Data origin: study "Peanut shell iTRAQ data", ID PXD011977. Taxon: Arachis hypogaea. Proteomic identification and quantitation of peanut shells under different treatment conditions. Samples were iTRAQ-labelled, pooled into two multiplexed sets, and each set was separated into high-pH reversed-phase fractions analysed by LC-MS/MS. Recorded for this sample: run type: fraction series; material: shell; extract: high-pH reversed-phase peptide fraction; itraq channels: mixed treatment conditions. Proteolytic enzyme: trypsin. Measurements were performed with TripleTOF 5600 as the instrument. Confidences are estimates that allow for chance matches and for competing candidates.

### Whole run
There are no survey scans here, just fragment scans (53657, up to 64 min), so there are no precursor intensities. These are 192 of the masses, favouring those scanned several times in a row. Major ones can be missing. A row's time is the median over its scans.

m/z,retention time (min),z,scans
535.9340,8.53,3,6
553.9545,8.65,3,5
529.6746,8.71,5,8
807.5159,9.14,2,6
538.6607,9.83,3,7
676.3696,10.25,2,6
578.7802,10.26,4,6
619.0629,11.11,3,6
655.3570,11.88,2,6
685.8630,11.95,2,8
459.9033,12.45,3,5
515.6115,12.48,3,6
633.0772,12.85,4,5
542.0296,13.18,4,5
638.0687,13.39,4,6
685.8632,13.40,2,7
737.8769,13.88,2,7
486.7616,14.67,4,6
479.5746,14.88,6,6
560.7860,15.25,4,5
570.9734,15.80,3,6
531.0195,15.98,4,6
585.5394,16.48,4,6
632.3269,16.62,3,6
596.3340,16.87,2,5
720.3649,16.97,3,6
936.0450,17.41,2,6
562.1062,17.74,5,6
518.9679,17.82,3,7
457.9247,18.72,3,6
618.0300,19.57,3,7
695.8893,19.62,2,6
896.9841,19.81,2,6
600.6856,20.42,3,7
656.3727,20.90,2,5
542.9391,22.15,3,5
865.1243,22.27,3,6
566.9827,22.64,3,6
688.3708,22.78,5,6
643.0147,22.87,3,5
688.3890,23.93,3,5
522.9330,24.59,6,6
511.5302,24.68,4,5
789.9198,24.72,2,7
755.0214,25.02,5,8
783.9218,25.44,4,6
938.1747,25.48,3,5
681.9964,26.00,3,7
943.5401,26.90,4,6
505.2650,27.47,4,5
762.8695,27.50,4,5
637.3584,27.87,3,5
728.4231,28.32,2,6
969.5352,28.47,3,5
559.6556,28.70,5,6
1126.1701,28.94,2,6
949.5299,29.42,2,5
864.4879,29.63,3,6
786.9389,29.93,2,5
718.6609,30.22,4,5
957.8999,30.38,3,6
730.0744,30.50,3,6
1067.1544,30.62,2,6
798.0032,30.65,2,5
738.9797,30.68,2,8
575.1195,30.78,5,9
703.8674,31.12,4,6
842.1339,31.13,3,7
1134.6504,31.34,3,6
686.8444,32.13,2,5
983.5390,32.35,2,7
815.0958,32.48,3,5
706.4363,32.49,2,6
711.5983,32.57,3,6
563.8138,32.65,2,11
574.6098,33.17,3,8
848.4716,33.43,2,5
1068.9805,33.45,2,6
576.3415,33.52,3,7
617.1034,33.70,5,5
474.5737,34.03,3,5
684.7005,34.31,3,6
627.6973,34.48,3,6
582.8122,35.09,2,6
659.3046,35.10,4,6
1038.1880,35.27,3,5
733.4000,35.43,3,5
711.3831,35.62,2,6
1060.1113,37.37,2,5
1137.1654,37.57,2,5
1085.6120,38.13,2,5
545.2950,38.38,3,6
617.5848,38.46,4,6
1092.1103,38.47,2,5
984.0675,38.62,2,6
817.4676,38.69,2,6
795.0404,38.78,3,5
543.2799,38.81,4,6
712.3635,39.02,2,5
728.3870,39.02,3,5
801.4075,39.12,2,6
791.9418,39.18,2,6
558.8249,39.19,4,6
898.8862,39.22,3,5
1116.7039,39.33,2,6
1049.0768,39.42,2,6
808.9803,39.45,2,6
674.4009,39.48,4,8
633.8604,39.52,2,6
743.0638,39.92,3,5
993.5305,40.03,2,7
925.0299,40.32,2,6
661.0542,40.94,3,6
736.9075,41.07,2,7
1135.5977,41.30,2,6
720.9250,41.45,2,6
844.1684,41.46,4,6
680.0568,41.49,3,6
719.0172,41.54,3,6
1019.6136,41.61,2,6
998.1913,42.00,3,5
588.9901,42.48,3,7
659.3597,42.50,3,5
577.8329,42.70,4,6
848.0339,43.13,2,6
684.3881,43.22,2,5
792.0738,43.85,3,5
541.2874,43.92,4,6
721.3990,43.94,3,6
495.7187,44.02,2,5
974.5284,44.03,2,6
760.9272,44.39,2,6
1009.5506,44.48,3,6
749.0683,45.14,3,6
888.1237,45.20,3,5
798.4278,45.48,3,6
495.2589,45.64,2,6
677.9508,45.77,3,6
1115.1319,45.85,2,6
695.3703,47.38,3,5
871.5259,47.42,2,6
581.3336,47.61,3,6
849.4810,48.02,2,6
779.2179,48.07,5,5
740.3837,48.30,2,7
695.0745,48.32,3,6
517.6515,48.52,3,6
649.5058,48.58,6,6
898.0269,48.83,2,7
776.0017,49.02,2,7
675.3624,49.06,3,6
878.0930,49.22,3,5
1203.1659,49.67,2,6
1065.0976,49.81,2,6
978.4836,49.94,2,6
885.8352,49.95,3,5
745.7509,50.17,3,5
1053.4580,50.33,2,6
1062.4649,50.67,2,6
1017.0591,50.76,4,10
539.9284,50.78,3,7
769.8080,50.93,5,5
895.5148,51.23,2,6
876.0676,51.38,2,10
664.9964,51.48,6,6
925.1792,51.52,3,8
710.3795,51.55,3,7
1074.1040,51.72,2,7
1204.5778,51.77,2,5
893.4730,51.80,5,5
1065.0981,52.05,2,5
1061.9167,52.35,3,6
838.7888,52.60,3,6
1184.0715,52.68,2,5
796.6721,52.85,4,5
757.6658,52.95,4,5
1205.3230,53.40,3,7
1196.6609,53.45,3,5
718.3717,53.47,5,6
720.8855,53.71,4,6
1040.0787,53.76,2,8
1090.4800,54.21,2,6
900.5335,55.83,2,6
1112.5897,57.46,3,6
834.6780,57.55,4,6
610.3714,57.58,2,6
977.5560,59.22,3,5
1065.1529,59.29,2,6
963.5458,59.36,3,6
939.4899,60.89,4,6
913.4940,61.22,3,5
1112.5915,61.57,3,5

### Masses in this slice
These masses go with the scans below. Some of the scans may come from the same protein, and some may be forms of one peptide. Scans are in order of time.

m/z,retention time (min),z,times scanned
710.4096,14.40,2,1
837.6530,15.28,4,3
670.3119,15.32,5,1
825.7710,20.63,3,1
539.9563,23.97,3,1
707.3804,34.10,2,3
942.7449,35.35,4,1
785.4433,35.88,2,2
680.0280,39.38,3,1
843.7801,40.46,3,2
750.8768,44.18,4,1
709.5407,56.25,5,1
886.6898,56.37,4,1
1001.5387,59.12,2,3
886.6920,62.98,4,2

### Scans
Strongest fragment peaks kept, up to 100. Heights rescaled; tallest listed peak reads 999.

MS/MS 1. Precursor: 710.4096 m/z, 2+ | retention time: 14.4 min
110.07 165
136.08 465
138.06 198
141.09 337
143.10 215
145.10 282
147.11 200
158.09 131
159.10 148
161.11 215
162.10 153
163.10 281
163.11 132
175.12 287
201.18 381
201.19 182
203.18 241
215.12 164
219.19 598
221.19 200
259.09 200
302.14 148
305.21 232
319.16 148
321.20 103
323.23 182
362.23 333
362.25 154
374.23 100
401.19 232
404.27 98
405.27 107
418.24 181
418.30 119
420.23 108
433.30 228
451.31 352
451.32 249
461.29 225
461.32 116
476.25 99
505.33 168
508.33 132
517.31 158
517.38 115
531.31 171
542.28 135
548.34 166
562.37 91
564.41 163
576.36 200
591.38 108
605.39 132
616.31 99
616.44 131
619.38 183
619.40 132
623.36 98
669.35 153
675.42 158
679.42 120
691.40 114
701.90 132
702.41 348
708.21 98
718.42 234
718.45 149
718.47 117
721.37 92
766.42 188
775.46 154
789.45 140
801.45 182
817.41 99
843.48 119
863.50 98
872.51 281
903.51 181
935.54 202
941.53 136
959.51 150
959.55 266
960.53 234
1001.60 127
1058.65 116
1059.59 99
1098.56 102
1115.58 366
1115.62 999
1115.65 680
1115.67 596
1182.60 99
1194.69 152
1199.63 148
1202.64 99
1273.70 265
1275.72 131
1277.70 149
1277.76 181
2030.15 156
What each peak is:
y1: 175.12
y4: 418.24
y5: 517.31
y8: 801.45
b1: 362.23
b3: 548.34
b4: 619.38
b5: 718.45
b6: 775.46
b7: 903.51
y1-NH3: 158.09
y3-NH3: 302.14
y10-H2O: 941.53
a2: 433.30
precursor-NH3^2+: 701.90
Peptide call: (itraq8)-GVSAVGQVVSGR
Confidence: probable, 90%
Source protein: Pseudouridine synthase I TruA alpha/beta domain-containing protein (Ahy_B01g055209, A0A445AVI6)

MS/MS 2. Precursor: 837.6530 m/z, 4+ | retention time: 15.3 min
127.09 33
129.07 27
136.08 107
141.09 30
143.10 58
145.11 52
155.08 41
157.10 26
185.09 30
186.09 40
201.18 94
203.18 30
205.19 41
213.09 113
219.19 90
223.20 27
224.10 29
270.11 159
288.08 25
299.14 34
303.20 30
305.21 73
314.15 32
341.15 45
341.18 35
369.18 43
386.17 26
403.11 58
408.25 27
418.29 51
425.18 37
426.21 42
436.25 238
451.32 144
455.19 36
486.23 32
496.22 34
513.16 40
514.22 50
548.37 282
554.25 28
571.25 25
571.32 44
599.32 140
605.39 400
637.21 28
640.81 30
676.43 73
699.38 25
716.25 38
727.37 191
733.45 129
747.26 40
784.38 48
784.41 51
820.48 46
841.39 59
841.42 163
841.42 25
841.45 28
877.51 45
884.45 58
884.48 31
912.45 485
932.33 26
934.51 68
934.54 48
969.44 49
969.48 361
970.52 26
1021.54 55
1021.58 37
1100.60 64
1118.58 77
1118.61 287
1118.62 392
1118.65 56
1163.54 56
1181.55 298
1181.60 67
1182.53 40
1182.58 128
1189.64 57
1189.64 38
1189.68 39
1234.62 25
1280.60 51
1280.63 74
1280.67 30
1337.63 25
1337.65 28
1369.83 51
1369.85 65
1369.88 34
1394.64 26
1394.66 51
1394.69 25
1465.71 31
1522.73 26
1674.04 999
What each peak is:
y1: 451.32
y2: 548.37
y3: 605.39
y3^2+: 303.20
y4: 676.43
y5: 733.45
y6: 820.48
y7: 877.51
y9: 1021.54
y10: 1118.61
y11: 1189.64
b1: 436.25
b2: 599.32
b3: 727.37
b5: 841.42
b6: 912.45
b7: 969.48
b9: 1181.55
b10: 1280.63
b11: 1337.65
b12: 1394.66
b13: 1465.71
b14: 1522.73
y10-H2O: 1100.60
b9-H2O: 1163.54
a2: 571.32
a3: 699.38
internal GP-CO: 127.09
internal GA: 129.07
internal GP: 155.08
internal VG: 157.10
internal PS: 185.09
internal QG: 186.09
internal PD: 213.09
internal GPD: 270.11
internal GDD: 288.08
internal PSGG: 299.14
internal QGGA: 314.15
internal AGPD: 341.15
internal GPDV: 369.18
internal PSGGS: 386.17
internal GDDD: 403.11
Imm-Y: 136.08
intact tag: 305.21
Peptide call: (itraq8)-MYQGGAGPDVGGAGAGDDDYAPSGGSGAGPK(itraq8)
Confidence: confident, 99%
Source protein: Heat shock cognate 70 kDa protein (Ahy_A06g027863, A0A445CQ19)

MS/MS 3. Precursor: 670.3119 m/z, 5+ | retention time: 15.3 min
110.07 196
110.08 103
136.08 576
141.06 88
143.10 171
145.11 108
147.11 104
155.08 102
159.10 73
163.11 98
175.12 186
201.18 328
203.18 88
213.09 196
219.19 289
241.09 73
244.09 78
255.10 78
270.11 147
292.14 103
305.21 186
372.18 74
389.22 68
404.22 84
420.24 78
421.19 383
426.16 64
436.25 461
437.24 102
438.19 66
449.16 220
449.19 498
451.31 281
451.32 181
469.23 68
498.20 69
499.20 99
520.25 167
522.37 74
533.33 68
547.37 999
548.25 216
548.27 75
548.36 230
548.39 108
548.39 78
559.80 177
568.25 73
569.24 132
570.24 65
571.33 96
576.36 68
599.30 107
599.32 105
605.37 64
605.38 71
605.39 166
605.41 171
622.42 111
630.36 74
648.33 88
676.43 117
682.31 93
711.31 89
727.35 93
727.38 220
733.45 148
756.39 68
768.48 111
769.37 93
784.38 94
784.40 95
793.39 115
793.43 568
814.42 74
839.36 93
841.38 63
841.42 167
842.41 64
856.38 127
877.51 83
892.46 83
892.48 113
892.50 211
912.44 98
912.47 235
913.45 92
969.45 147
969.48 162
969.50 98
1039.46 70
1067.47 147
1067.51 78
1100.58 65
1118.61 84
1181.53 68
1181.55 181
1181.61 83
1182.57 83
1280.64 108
The same neutral mass as scan 2, in a different charge state and at about the same time. The peaks in common include that scan's b10, y1, y2, y3, y4, y5, y7 and y10.
What each peak is:
y1: 451.32
y2: 548.36
y3: 605.39
y4: 676.43
y5: 733.45
y7: 877.51
y10: 1118.61
y10^2+: 559.80
b1: 436.25
b2: 599.32
b3: 727.38
b4: 784.40
b5: 841.42
b6: 912.47
b7: 969.48
b9: 1181.55
b10: 1280.64
y10-H2O: 1100.58
a2: 571.33
internal AGD: 244.09
Imm-Y: 136.08
Peptide call: (itraq8)-MYQGGAGPDVGGAGAGDDDYAPSGGSGAGPK(itraq8)
Confidence: confident, 99%
Source protein: Heat shock cognate 70 kDa protein (Ahy_A06g027863, A0A445CQ19)

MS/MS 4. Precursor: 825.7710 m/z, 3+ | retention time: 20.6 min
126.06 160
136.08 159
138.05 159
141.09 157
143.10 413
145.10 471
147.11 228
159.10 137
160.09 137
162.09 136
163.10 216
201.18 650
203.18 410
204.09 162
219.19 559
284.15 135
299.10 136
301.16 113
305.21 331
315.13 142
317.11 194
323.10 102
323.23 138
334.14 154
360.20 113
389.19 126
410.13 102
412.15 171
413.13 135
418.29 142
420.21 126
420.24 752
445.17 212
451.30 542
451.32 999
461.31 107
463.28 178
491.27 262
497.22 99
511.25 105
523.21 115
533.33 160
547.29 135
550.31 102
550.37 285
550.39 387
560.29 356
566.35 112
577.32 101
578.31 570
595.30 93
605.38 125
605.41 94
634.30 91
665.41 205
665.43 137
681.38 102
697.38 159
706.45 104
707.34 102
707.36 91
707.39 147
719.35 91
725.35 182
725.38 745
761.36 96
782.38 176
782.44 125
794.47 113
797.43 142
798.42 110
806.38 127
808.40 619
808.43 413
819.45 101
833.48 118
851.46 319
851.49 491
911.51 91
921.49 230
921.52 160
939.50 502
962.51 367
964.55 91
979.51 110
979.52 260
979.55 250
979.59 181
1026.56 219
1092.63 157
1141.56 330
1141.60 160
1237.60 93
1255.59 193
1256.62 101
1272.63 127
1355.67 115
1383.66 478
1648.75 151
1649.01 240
What each peak is:
y1: 451.32
y2: 550.39
y3: 665.41
y4: 794.47
y5: 851.49
y6: 979.55
y7: 1092.63
b1: 420.24
b2: 491.27
b3: 578.31
b4: 725.38
b6: 939.50
b7: 1026.56
b8: 1141.56
b9: 1255.59
b10: 1383.66
y5-H2O: 833.48
y6-NH3: 962.51
b3-H2O: 560.29
b4-H2O: 707.36
b5-H2O: 808.43
b6-H2O: 921.49
b9-H2O: 1237.60
a2: 463.28
a3: 550.31
a4: 697.38
a6: 911.51
a10: 1355.67
internal SDN-H2O: 299.10
internal QGE: 315.13
internal SDN: 317.11
intact tag: 305.21
Peptide call: (itraq8)-DASFTISDNQIQGEDVK(itraq8)
Confidence: confident, 99%
Source protein: Glycosyl hydrolase family 13 catalytic domain-containing protein (Ahy_A09g042770, A0A445BGR2)

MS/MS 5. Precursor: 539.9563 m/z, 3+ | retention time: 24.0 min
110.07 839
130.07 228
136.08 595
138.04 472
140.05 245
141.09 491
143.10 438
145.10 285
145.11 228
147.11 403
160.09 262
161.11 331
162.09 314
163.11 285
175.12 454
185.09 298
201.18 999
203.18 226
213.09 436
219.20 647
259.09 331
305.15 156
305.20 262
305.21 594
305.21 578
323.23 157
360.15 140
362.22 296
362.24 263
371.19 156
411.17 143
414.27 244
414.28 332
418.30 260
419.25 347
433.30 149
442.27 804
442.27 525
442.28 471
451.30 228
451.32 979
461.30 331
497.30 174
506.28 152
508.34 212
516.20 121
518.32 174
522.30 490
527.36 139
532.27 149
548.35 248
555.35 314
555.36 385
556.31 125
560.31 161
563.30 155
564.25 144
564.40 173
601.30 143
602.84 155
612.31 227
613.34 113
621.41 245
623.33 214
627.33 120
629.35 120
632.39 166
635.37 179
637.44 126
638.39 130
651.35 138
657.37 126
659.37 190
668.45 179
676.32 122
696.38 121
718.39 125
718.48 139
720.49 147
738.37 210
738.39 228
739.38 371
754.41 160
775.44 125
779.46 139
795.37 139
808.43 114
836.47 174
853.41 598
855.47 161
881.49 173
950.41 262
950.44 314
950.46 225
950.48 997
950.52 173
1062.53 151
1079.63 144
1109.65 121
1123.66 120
What each peak is:
y1: 175.12
y4: 522.30
y5: 651.35
y6: 738.37
y7: 853.41
y8: 950.46
y9^2+: 532.27
b1: 442.27
b2: 555.36
a1: 414.28
a2: 527.36
Imm-H: 110.07
intact tag: 305.21
Peptide call: (itraq8)-HLLPDSESLFR
Confidence: confident, 99%
Source protein: Heat shock 70 kDa protein (Ahy_B09g100118, A0A444XVV2)

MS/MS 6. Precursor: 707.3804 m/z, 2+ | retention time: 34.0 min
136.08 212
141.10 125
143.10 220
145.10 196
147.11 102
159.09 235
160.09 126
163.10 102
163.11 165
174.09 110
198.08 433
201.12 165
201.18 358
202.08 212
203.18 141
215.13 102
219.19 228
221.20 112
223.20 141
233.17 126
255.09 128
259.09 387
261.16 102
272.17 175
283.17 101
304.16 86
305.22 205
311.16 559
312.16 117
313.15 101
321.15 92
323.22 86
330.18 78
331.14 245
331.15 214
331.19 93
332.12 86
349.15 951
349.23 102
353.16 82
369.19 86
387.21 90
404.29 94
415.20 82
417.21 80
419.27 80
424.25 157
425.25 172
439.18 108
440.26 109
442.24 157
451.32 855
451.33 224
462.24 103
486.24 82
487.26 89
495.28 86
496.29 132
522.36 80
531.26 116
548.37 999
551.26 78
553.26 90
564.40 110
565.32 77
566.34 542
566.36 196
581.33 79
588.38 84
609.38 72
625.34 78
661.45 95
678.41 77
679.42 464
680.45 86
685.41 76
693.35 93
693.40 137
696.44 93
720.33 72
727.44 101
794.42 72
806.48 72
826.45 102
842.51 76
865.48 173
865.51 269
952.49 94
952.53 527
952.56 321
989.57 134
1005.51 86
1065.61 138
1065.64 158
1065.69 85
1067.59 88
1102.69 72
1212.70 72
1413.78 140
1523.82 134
What each peak is:
y1: 451.32
y2: 566.34
y3: 679.42
y4: 865.51
y5: 952.53
y6: 1065.61
y7: 1212.70
b2: 202.08
b3: 349.15
b4: 462.24
y4-H2O^2+: 424.25
b3-H2O: 331.14
b3-NH3: 332.12
b5-H2O: 531.26
a3: 321.15
internal WID: 415.20
Imm-W: 159.09
Peptide call: NSFISWIDK(itraq8)
Confidence: confident, 99%
Source protein: PRISE-like Rossmann-fold domain-containing protein (Ahy_A05g022481, A0A445D0U4)

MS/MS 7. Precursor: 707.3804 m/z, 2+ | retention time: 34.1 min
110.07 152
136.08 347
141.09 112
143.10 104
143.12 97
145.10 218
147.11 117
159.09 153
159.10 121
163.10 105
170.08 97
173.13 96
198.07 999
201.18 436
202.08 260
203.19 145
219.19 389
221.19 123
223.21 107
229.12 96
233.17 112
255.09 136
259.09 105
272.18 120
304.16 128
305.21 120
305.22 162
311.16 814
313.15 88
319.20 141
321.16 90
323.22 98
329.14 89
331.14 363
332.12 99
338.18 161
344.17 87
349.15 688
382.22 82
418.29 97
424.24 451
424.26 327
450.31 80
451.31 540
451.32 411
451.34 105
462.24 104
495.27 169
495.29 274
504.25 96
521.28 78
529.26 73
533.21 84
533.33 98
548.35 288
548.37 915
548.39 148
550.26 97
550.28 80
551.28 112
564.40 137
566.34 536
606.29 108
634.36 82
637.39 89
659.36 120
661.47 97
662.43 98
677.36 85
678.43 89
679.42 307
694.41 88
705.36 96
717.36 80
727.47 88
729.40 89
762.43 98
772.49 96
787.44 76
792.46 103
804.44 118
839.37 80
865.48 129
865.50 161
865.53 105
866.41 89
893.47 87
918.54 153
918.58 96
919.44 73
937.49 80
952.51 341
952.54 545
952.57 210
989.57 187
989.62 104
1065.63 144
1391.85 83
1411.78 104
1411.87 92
The same precursor as scan 6 and at about the same time. The peaks in common include scan 6's b3, b4, y1, y2, y3, y4, y5 and y6.
What each peak is:
y1: 451.32
y2: 566.34
y3: 679.42
y4: 865.50
y5: 952.54
y6: 1065.63
b2: 202.08
b3: 349.15
b4: 462.24
y4-H2O^2+: 424.26
b3-H2O: 331.14
b3-NH3: 332.12
a3: 321.16
Imm-W: 159.09
Peptide call: NSFISWIDK(itraq8)
Confidence: confident, 99%
Source protein: PRISE-like Rossmann-fold domain-containing protein (Ahy_A05g022481, A0A445D0U4)

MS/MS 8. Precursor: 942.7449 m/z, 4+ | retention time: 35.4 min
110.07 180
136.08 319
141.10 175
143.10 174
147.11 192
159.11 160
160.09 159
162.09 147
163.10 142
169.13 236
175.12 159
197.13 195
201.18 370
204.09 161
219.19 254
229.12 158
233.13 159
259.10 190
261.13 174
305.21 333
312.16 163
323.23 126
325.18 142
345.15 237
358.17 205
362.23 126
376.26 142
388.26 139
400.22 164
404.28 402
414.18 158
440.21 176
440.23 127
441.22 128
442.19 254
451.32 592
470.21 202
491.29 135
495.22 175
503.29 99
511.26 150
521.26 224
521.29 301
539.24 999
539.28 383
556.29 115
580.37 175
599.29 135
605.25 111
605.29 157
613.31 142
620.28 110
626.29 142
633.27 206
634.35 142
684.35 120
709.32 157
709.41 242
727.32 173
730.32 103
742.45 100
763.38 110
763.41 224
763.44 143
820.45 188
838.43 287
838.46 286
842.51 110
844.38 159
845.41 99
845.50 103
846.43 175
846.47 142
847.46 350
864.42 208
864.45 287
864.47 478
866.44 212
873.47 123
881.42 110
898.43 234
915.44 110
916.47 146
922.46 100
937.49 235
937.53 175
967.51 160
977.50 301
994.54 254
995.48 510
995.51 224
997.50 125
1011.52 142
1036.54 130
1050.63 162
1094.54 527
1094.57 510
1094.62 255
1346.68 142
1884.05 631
What each peak is:
y1: 451.32
y2: 580.37
y3: 709.41
y4: 838.43
y5: 937.53
y6: 1050.63
b2: 521.29
b4: 763.41
b5: 864.47
b6: 995.51
b7: 1094.57
y4-H2O: 820.45
b5-H2O: 846.47
b6-H2O: 977.50
Peptide call: (itraq8)-TDLETMVPVQDADTPVNGGSVNTAIVEEEK(itraq8) selected as M+1
Confidence: possible, 45%
Other possibilities: (itraq8)-TDLETMVPVQDADTPVN(deam)GGSVNTAIVEEEK(itraq8) (unlikely, 30%); (itraq8)-TDLETMVPVQDADTPVNGGSVN(deam)TAIVEEEK(itraq8) (unlikely, 10%)
The extra dalton could be deamidation or an isotope peak.
Source protein: Pseudouridine synthase I TruA alpha/beta domain-containing protein (Ahy_B01g055209, A0A445AVI6)

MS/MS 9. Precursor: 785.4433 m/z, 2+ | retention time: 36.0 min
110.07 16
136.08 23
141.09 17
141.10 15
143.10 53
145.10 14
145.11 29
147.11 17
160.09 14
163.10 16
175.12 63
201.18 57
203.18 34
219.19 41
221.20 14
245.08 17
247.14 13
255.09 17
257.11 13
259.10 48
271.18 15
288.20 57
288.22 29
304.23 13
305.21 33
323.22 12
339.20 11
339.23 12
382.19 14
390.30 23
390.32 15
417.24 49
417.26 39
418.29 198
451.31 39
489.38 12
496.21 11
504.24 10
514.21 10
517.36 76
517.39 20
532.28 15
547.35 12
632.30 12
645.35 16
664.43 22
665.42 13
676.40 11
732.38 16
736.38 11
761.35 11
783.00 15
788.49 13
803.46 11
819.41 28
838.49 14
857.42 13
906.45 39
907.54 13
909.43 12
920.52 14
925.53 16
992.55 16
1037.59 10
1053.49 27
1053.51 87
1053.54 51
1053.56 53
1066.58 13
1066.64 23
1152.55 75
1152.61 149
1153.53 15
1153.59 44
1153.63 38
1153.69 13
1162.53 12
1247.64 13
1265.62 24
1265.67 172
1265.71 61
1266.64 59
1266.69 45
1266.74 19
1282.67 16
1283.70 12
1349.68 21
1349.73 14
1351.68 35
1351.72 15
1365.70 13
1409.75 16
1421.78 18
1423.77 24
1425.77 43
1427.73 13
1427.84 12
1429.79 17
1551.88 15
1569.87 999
What each peak is:
y1: 175.12
y2: 288.20
y3: 417.24
y4: 532.28
y5: 645.35
y6: 732.38
y7: 819.41
y8: 906.45
y9: 1053.51
b1: 418.29
b2: 517.36
b3: 664.43
b5: 838.49
b6: 925.53
b8: 1153.63
b9: 1282.67
a1: 390.30
precursor: 1569.87
intact tag: 305.21
Peptide call: (itraq8)-LVFSSSLDELR
Confidence: confident, 99%
Source protein: Uncharacterized protein (Ahy_B06g086101, A0A444YWS5)

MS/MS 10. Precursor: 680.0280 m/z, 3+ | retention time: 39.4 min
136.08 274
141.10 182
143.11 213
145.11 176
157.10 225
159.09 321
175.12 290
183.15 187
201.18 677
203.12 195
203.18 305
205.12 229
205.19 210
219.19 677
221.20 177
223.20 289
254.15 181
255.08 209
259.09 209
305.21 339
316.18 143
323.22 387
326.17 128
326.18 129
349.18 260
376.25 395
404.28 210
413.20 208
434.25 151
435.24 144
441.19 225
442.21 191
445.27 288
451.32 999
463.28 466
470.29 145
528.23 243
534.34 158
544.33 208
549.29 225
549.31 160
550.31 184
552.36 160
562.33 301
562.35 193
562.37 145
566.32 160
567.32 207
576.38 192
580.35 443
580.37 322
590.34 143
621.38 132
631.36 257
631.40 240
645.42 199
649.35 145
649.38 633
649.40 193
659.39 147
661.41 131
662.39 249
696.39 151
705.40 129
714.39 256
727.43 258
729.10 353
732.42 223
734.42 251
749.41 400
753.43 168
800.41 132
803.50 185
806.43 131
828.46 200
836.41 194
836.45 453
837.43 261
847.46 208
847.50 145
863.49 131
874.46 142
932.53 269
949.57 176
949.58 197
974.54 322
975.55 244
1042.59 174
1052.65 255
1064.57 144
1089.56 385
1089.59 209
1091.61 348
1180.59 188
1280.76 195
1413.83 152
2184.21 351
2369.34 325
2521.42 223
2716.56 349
What each peak is:
y1: 175.12
y3: 349.18
y5: 549.31
y6: 662.39
y7: 749.41
y8: 836.45
y10: 1064.57
b1: 376.25
b2: 463.28
b3: 562.35
b4: 649.38
b7: 974.54
b8: 1089.56
b2-H2O: 445.27
b3-H2O: 544.33
b4-H2O: 631.36
internal SPLD: 413.20
Peptide call: (itraq8)-ASVSPLDDLSSLSLSSR
Confidence: confident, 99%
Source protein: AP-1 complex subunit gamma (Ahy_A03g011057, A0A445DPF4)

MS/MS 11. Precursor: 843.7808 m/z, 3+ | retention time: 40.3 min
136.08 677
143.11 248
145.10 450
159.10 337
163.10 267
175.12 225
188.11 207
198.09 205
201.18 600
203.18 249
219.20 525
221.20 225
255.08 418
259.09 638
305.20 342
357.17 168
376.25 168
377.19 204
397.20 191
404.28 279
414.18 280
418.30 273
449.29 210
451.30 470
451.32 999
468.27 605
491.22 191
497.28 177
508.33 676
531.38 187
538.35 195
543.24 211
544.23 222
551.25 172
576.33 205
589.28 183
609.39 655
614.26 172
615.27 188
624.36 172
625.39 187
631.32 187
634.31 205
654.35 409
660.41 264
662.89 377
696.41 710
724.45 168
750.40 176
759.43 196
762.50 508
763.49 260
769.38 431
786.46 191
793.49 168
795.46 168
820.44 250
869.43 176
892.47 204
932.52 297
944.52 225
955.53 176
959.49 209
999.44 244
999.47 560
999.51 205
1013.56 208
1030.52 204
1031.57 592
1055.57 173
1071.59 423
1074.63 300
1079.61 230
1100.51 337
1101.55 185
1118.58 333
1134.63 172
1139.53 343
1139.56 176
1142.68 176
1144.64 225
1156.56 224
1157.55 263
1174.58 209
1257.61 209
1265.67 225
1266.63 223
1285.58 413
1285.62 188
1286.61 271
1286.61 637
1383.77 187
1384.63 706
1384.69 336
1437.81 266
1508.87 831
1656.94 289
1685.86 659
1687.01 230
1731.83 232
What each peak is:
y1: 451.32
y2: 508.33
y3: 609.39
y3^2+: 305.20
y4: 696.41
y6: 944.52
y7: 1031.57
y8: 1144.64
b1: 468.27
b2: 654.35
b3: 769.38
b5: 999.47
b6: 1100.51
b7: 1157.55
b8: 1285.62
b9: 1384.69
b12: 1685.86
y7-H2O: 1013.56
b7-H2O: 1139.53
a8: 1257.61
Imm-Y: 136.08
Peptide call: (itraq8)-YWDTETGQVISTFSTGK(itraq8) selected as M+1
Confidence: probable, 90%
Source protein: Pre-mRNA-processing factor 17 (DS421_19g661800, A0A6B9VCX1)

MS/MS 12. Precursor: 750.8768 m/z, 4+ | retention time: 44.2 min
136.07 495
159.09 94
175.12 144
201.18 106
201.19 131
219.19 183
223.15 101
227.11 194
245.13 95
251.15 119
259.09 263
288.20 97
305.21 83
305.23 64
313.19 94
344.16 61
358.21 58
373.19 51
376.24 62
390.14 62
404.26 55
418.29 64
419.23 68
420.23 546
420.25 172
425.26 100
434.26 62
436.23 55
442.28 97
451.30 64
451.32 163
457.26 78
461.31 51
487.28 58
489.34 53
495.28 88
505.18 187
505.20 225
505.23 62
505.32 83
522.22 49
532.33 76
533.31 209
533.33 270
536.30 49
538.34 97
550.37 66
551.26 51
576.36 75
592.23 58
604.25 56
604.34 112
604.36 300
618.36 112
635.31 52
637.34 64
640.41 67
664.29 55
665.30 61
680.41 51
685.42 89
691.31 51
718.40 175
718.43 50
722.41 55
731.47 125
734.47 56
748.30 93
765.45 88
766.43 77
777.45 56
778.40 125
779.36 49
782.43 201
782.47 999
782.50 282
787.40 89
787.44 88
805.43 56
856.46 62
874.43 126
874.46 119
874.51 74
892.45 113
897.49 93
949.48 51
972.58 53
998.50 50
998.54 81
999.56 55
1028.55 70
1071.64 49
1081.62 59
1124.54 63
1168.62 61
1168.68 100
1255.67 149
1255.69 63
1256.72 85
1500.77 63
What each peak is:
y1: 175.12
y2: 288.20
y3: 425.26
y4: 538.34
y5: 685.42
y6: 782.47
y7: 897.49
y8: 998.54
y10: 1168.62
y11: 1255.69
y11^3+: 419.23
b1: 420.23
b2: 533.33
b3: 604.36
b4: 718.40
b5: 805.43
b6: 892.45
y6-NH3: 765.45
b6-H2O: 874.46
b8-H2O: 1124.54
a2: 505.32
a3: 576.36
internal PFL: 358.21
Imm-Y: 136.07
Peptide call: (itraq8)-DLANSSYSPEYDVSGITDPFLHIR
Confidence: confident, 99%
Source protein: AP-1 complex subunit gamma (Ahy_A03g011057, A0A445DPF4)

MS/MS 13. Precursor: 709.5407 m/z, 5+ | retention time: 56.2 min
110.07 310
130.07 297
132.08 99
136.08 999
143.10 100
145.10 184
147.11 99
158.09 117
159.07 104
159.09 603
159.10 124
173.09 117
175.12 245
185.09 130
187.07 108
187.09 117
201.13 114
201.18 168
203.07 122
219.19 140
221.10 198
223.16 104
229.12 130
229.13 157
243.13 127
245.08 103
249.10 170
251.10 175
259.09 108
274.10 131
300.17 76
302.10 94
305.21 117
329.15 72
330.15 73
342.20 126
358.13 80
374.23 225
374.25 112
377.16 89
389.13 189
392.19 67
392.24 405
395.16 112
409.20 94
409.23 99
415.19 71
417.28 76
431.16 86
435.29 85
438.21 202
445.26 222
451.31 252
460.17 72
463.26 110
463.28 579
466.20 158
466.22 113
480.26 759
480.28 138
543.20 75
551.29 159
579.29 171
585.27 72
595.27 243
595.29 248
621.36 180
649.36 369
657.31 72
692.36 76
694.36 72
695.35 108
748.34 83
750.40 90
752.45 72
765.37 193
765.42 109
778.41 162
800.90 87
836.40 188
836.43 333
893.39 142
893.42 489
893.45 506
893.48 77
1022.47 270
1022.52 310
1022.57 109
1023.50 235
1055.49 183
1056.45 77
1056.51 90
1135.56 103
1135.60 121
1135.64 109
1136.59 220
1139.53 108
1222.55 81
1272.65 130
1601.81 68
What each peak is:
y1: 175.12
y4: 480.26
y5: 595.29
y6: 694.36
y8: 836.43
y9: 1022.52
y10: 1135.60
y11: 1272.65
y13^2+: 765.37
y14^2+: 800.90
b1: 392.24
b2: 463.28
b3: 649.36
b4: 778.41
b5: 893.42
b6: 1056.51
y1-NH3: 158.09
y2-NH3: 229.13
y3-NH3: 392.19
y12-NH3^2+: 692.36
b2-H2O: 445.26
b7-H2O: 1139.53
a2: 435.29
a3: 621.36
internal TA-CO: 145.10
internal TA: 173.09
internal DA: 187.07
internal SD: 203.07
internal ED: 245.08
internal ASD: 274.10
internal DAD: 302.10
internal AEQ: 329.15
internal DLI: 342.20
internal SDAD: 389.13
internal WED: 431.16
internal AEQH: 466.20
Imm-H: 110.07
Imm-Y: 136.08
Imm-W: 159.09
intact tag: 305.21
Peptide call: (itraq8)-SAWEDYTTASDADLIAEQHIWAAVDAYAR
Confidence: confident, 99%
Source protein: PRISE-like Rossmann-fold domain-containing protein (Ahy_A05g022481, A0A445D0U4)

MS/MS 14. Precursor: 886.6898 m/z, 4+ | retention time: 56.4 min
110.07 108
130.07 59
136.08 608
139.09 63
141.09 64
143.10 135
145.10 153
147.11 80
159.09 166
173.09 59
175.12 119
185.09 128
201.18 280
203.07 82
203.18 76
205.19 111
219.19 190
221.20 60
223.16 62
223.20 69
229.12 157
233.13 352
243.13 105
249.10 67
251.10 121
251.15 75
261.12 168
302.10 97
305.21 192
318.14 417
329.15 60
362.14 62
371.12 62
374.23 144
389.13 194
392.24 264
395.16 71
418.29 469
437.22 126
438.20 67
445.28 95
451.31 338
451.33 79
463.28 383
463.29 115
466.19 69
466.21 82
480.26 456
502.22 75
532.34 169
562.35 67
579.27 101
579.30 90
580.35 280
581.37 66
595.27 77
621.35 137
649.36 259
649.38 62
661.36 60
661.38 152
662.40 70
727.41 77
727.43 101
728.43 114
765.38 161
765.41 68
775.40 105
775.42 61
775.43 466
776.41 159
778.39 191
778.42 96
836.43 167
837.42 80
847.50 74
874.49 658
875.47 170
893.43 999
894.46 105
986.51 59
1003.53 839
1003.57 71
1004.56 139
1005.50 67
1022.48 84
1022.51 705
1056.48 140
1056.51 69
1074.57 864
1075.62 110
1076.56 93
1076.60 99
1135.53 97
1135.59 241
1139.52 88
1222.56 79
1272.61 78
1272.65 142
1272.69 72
The same neutral mass as scan 13, in a different charge state and at about the same time. Shared peaks include scan 13's b5, b6, y1, y4, y8, y9, y10 and y11.
What each peak is:
y1: 175.12
y4: 480.26
y7: 765.38
y8: 836.43
y9: 1022.51
y10: 1135.59
y11: 1272.65
b1: 392.24
b2: 463.28
b3: 649.36
b4: 778.42
b5: 893.43
b6: 1056.51
y9-NH3: 1005.50
b2-H2O: 445.28
b7-H2O: 1139.52
internal DAD: 302.10
internal SDAD: 389.13
internal EQH: 395.16
Imm-H: 110.07
Imm-Y: 136.08
Imm-W: 159.09
intact tag: 305.21
Peptide call: (itraq8)-SAWEDYTTASDADLIAEQHIWAAVDAYAR
Confidence: probable, 90%
Source protein: PRISE-like Rossmann-fold domain-containing protein (Ahy_A05g022481, A0A445D0U4)
Probably mixed in: (itraq8)-INENVEAPYGFLEFFEK(itraq8) [z=3] - b2 532.34, b3 661.38, y3 727.43, b4 775.42, b5 874.49, b6 1003.53, b7 1074.57

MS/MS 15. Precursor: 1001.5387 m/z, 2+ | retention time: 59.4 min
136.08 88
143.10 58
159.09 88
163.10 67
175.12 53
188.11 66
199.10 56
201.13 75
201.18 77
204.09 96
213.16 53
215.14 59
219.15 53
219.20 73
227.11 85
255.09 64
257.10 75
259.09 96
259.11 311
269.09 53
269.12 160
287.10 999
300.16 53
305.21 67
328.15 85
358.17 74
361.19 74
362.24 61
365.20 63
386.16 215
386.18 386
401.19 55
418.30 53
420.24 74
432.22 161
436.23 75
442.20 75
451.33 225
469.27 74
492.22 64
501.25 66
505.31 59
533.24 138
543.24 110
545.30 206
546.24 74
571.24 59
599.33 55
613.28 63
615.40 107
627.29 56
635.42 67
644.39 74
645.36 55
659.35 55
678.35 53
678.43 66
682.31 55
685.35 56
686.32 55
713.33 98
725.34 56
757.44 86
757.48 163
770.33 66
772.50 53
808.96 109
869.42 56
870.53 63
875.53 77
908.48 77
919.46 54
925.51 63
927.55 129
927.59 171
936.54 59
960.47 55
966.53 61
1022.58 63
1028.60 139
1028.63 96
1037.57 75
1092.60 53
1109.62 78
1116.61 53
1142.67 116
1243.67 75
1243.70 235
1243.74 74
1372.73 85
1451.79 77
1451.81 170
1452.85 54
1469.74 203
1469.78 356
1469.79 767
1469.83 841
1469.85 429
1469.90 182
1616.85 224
What each peak is: -
Peptide call: no peptide assigned

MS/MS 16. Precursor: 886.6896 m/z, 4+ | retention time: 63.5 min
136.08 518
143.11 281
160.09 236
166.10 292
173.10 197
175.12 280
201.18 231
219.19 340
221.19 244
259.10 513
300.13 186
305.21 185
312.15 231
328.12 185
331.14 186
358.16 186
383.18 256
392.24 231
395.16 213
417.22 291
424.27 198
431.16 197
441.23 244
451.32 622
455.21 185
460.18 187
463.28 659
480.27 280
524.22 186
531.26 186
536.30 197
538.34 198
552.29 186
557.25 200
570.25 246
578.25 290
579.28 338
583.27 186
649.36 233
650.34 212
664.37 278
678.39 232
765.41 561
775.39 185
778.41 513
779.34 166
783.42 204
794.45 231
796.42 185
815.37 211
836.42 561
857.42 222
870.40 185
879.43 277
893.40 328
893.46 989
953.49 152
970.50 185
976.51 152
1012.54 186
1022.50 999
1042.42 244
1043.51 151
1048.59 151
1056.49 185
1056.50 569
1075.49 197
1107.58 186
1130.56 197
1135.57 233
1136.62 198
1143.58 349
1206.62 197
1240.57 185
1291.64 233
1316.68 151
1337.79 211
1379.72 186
Same precursor as scan 14, but 7 min later. The peaks in common include scan 14's b3, b4, b6, y1, y4, y8, y9 and y10.
What each peak is:
y1: 175.12
y4: 480.27
y8: 836.42
y9: 1022.50
y10: 1135.57
y21^2+: 1143.58
b1: 392.24
b2: 463.28
b3: 649.36
b4: 778.41
b6: 1056.49
y5-NH3: 578.25
b8-H2O: 1240.57
internal EQH: 395.16
internal WED: 431.16
Imm-Y: 136.08
Peptide call: (itraq8)-SAWEDYTTASDADLIAEQHIWAAVDAYAR
Confidence: probable, 90%
Source protein: PRISE-like Rossmann-fold domain-containing protein (Ahy_A05g022481, A0A445D0U4)

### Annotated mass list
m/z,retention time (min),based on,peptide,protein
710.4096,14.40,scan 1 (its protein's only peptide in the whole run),(itraq8)-GVSAVGQVVSGR,Pseudouridine synthase I TruA alpha/beta domain-containing protein (A0A445AVI6) (rests on one peptide)
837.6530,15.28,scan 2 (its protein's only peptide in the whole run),(itraq8)-MYQGGAGPDVGGAGAGDDDYAPSGGSGAGPK(itraq8),Heat shock cognate 70 kDa protein (A0A445CQ19) (rests on one peptide)
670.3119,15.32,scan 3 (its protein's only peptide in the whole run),(itraq8)-MYQGGAGPDVGGAGAGDDDYAPSGGSGAGPK(itraq8),Heat shock cognate 70 kDa protein (A0A445CQ19) (rests on one peptide)
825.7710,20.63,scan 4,(itraq8)-DASFTISDNQIQGEDVK(itraq8),Glycosyl hydrolase family 13 catalytic domain-containing protein (A0A445BGR2)
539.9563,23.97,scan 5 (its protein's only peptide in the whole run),(itraq8)-HLLPDSESLFR,Heat shock 70 kDa protein (A0A444XVV2) (rests on one peptide)
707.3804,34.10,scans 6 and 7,NSFISWIDK(itraq8),PRISE-like Rossmann-fold domain-containing protein (A0A445D0U4)
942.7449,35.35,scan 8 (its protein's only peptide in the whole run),(itraq8)-TDLETMVPVQDADTPVNGGSVNTAIVEEEK(itraq8) selected as M+1 (uncertain),Pseudouridine synthase I TruA alpha/beta domain-containing protein (A0A445AVI6) (rests on one peptide)
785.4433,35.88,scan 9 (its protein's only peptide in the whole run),(itraq8)-LVFSSSLDELR,Uncharacterized protein (A0A444YWS5) (rests on one peptide)
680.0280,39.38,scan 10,(itraq8)-ASVSPLDDLSSLSLSSR,AP-1 complex subunit gamma (A0A445DPF4)
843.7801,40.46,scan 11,(itraq8)-YWDTETGQVISTFSTGK(itraq8) selected as M+1,Pre-mRNA-processing factor 17 (A0A6B9VCX1)
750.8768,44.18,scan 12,(itraq8)-DLANSSYSPEYDVSGITDPFLHIR,AP-1 complex subunit gamma (A0A445DPF4)
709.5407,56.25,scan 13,(itraq8)-SAWEDYTTASDADLIAEQHIWAAVDAYAR,PRISE-like Rossmann-fold domain-containing protein (A0A445D0U4)
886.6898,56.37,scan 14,(itraq8)-SAWEDYTTASDADLIAEQHIWAAVDAYAR,PRISE-like Rossmann-fold domain-containing protein (A0A445D0U4)
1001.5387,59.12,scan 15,not assigned,-
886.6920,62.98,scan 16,(itraq8)-SAWEDYTTASDADLIAEQHIWAAVDAYAR,PRISE-like Rossmann-fold domain-containing protein (A0A445D0U4)

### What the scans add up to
- Scans 1 and 8: 2 peptides of Pseudouridine synthase I TruA alpha/beta domain-containing protein (Ahy_B01g055209, A0A445AVI6). These scans cover residues 121-132 and 303-332 of its 595 residues.
- Scans 6, 7, 13, 14 and 16: 2 peptides of PRISE-like Rossmann-fold domain-containing protein (Ahy_A05g022481, A0A445D0U4). These scans cover residues 275-303 and 407-415 of its 458 residues.
- Scans 10 and 12: 2 peptides of AP-1 complex subunit gamma (Ahy_A03g011057, A0A445DPF4). These scans cover residues 233-256 and 728-744 of its 893 residues.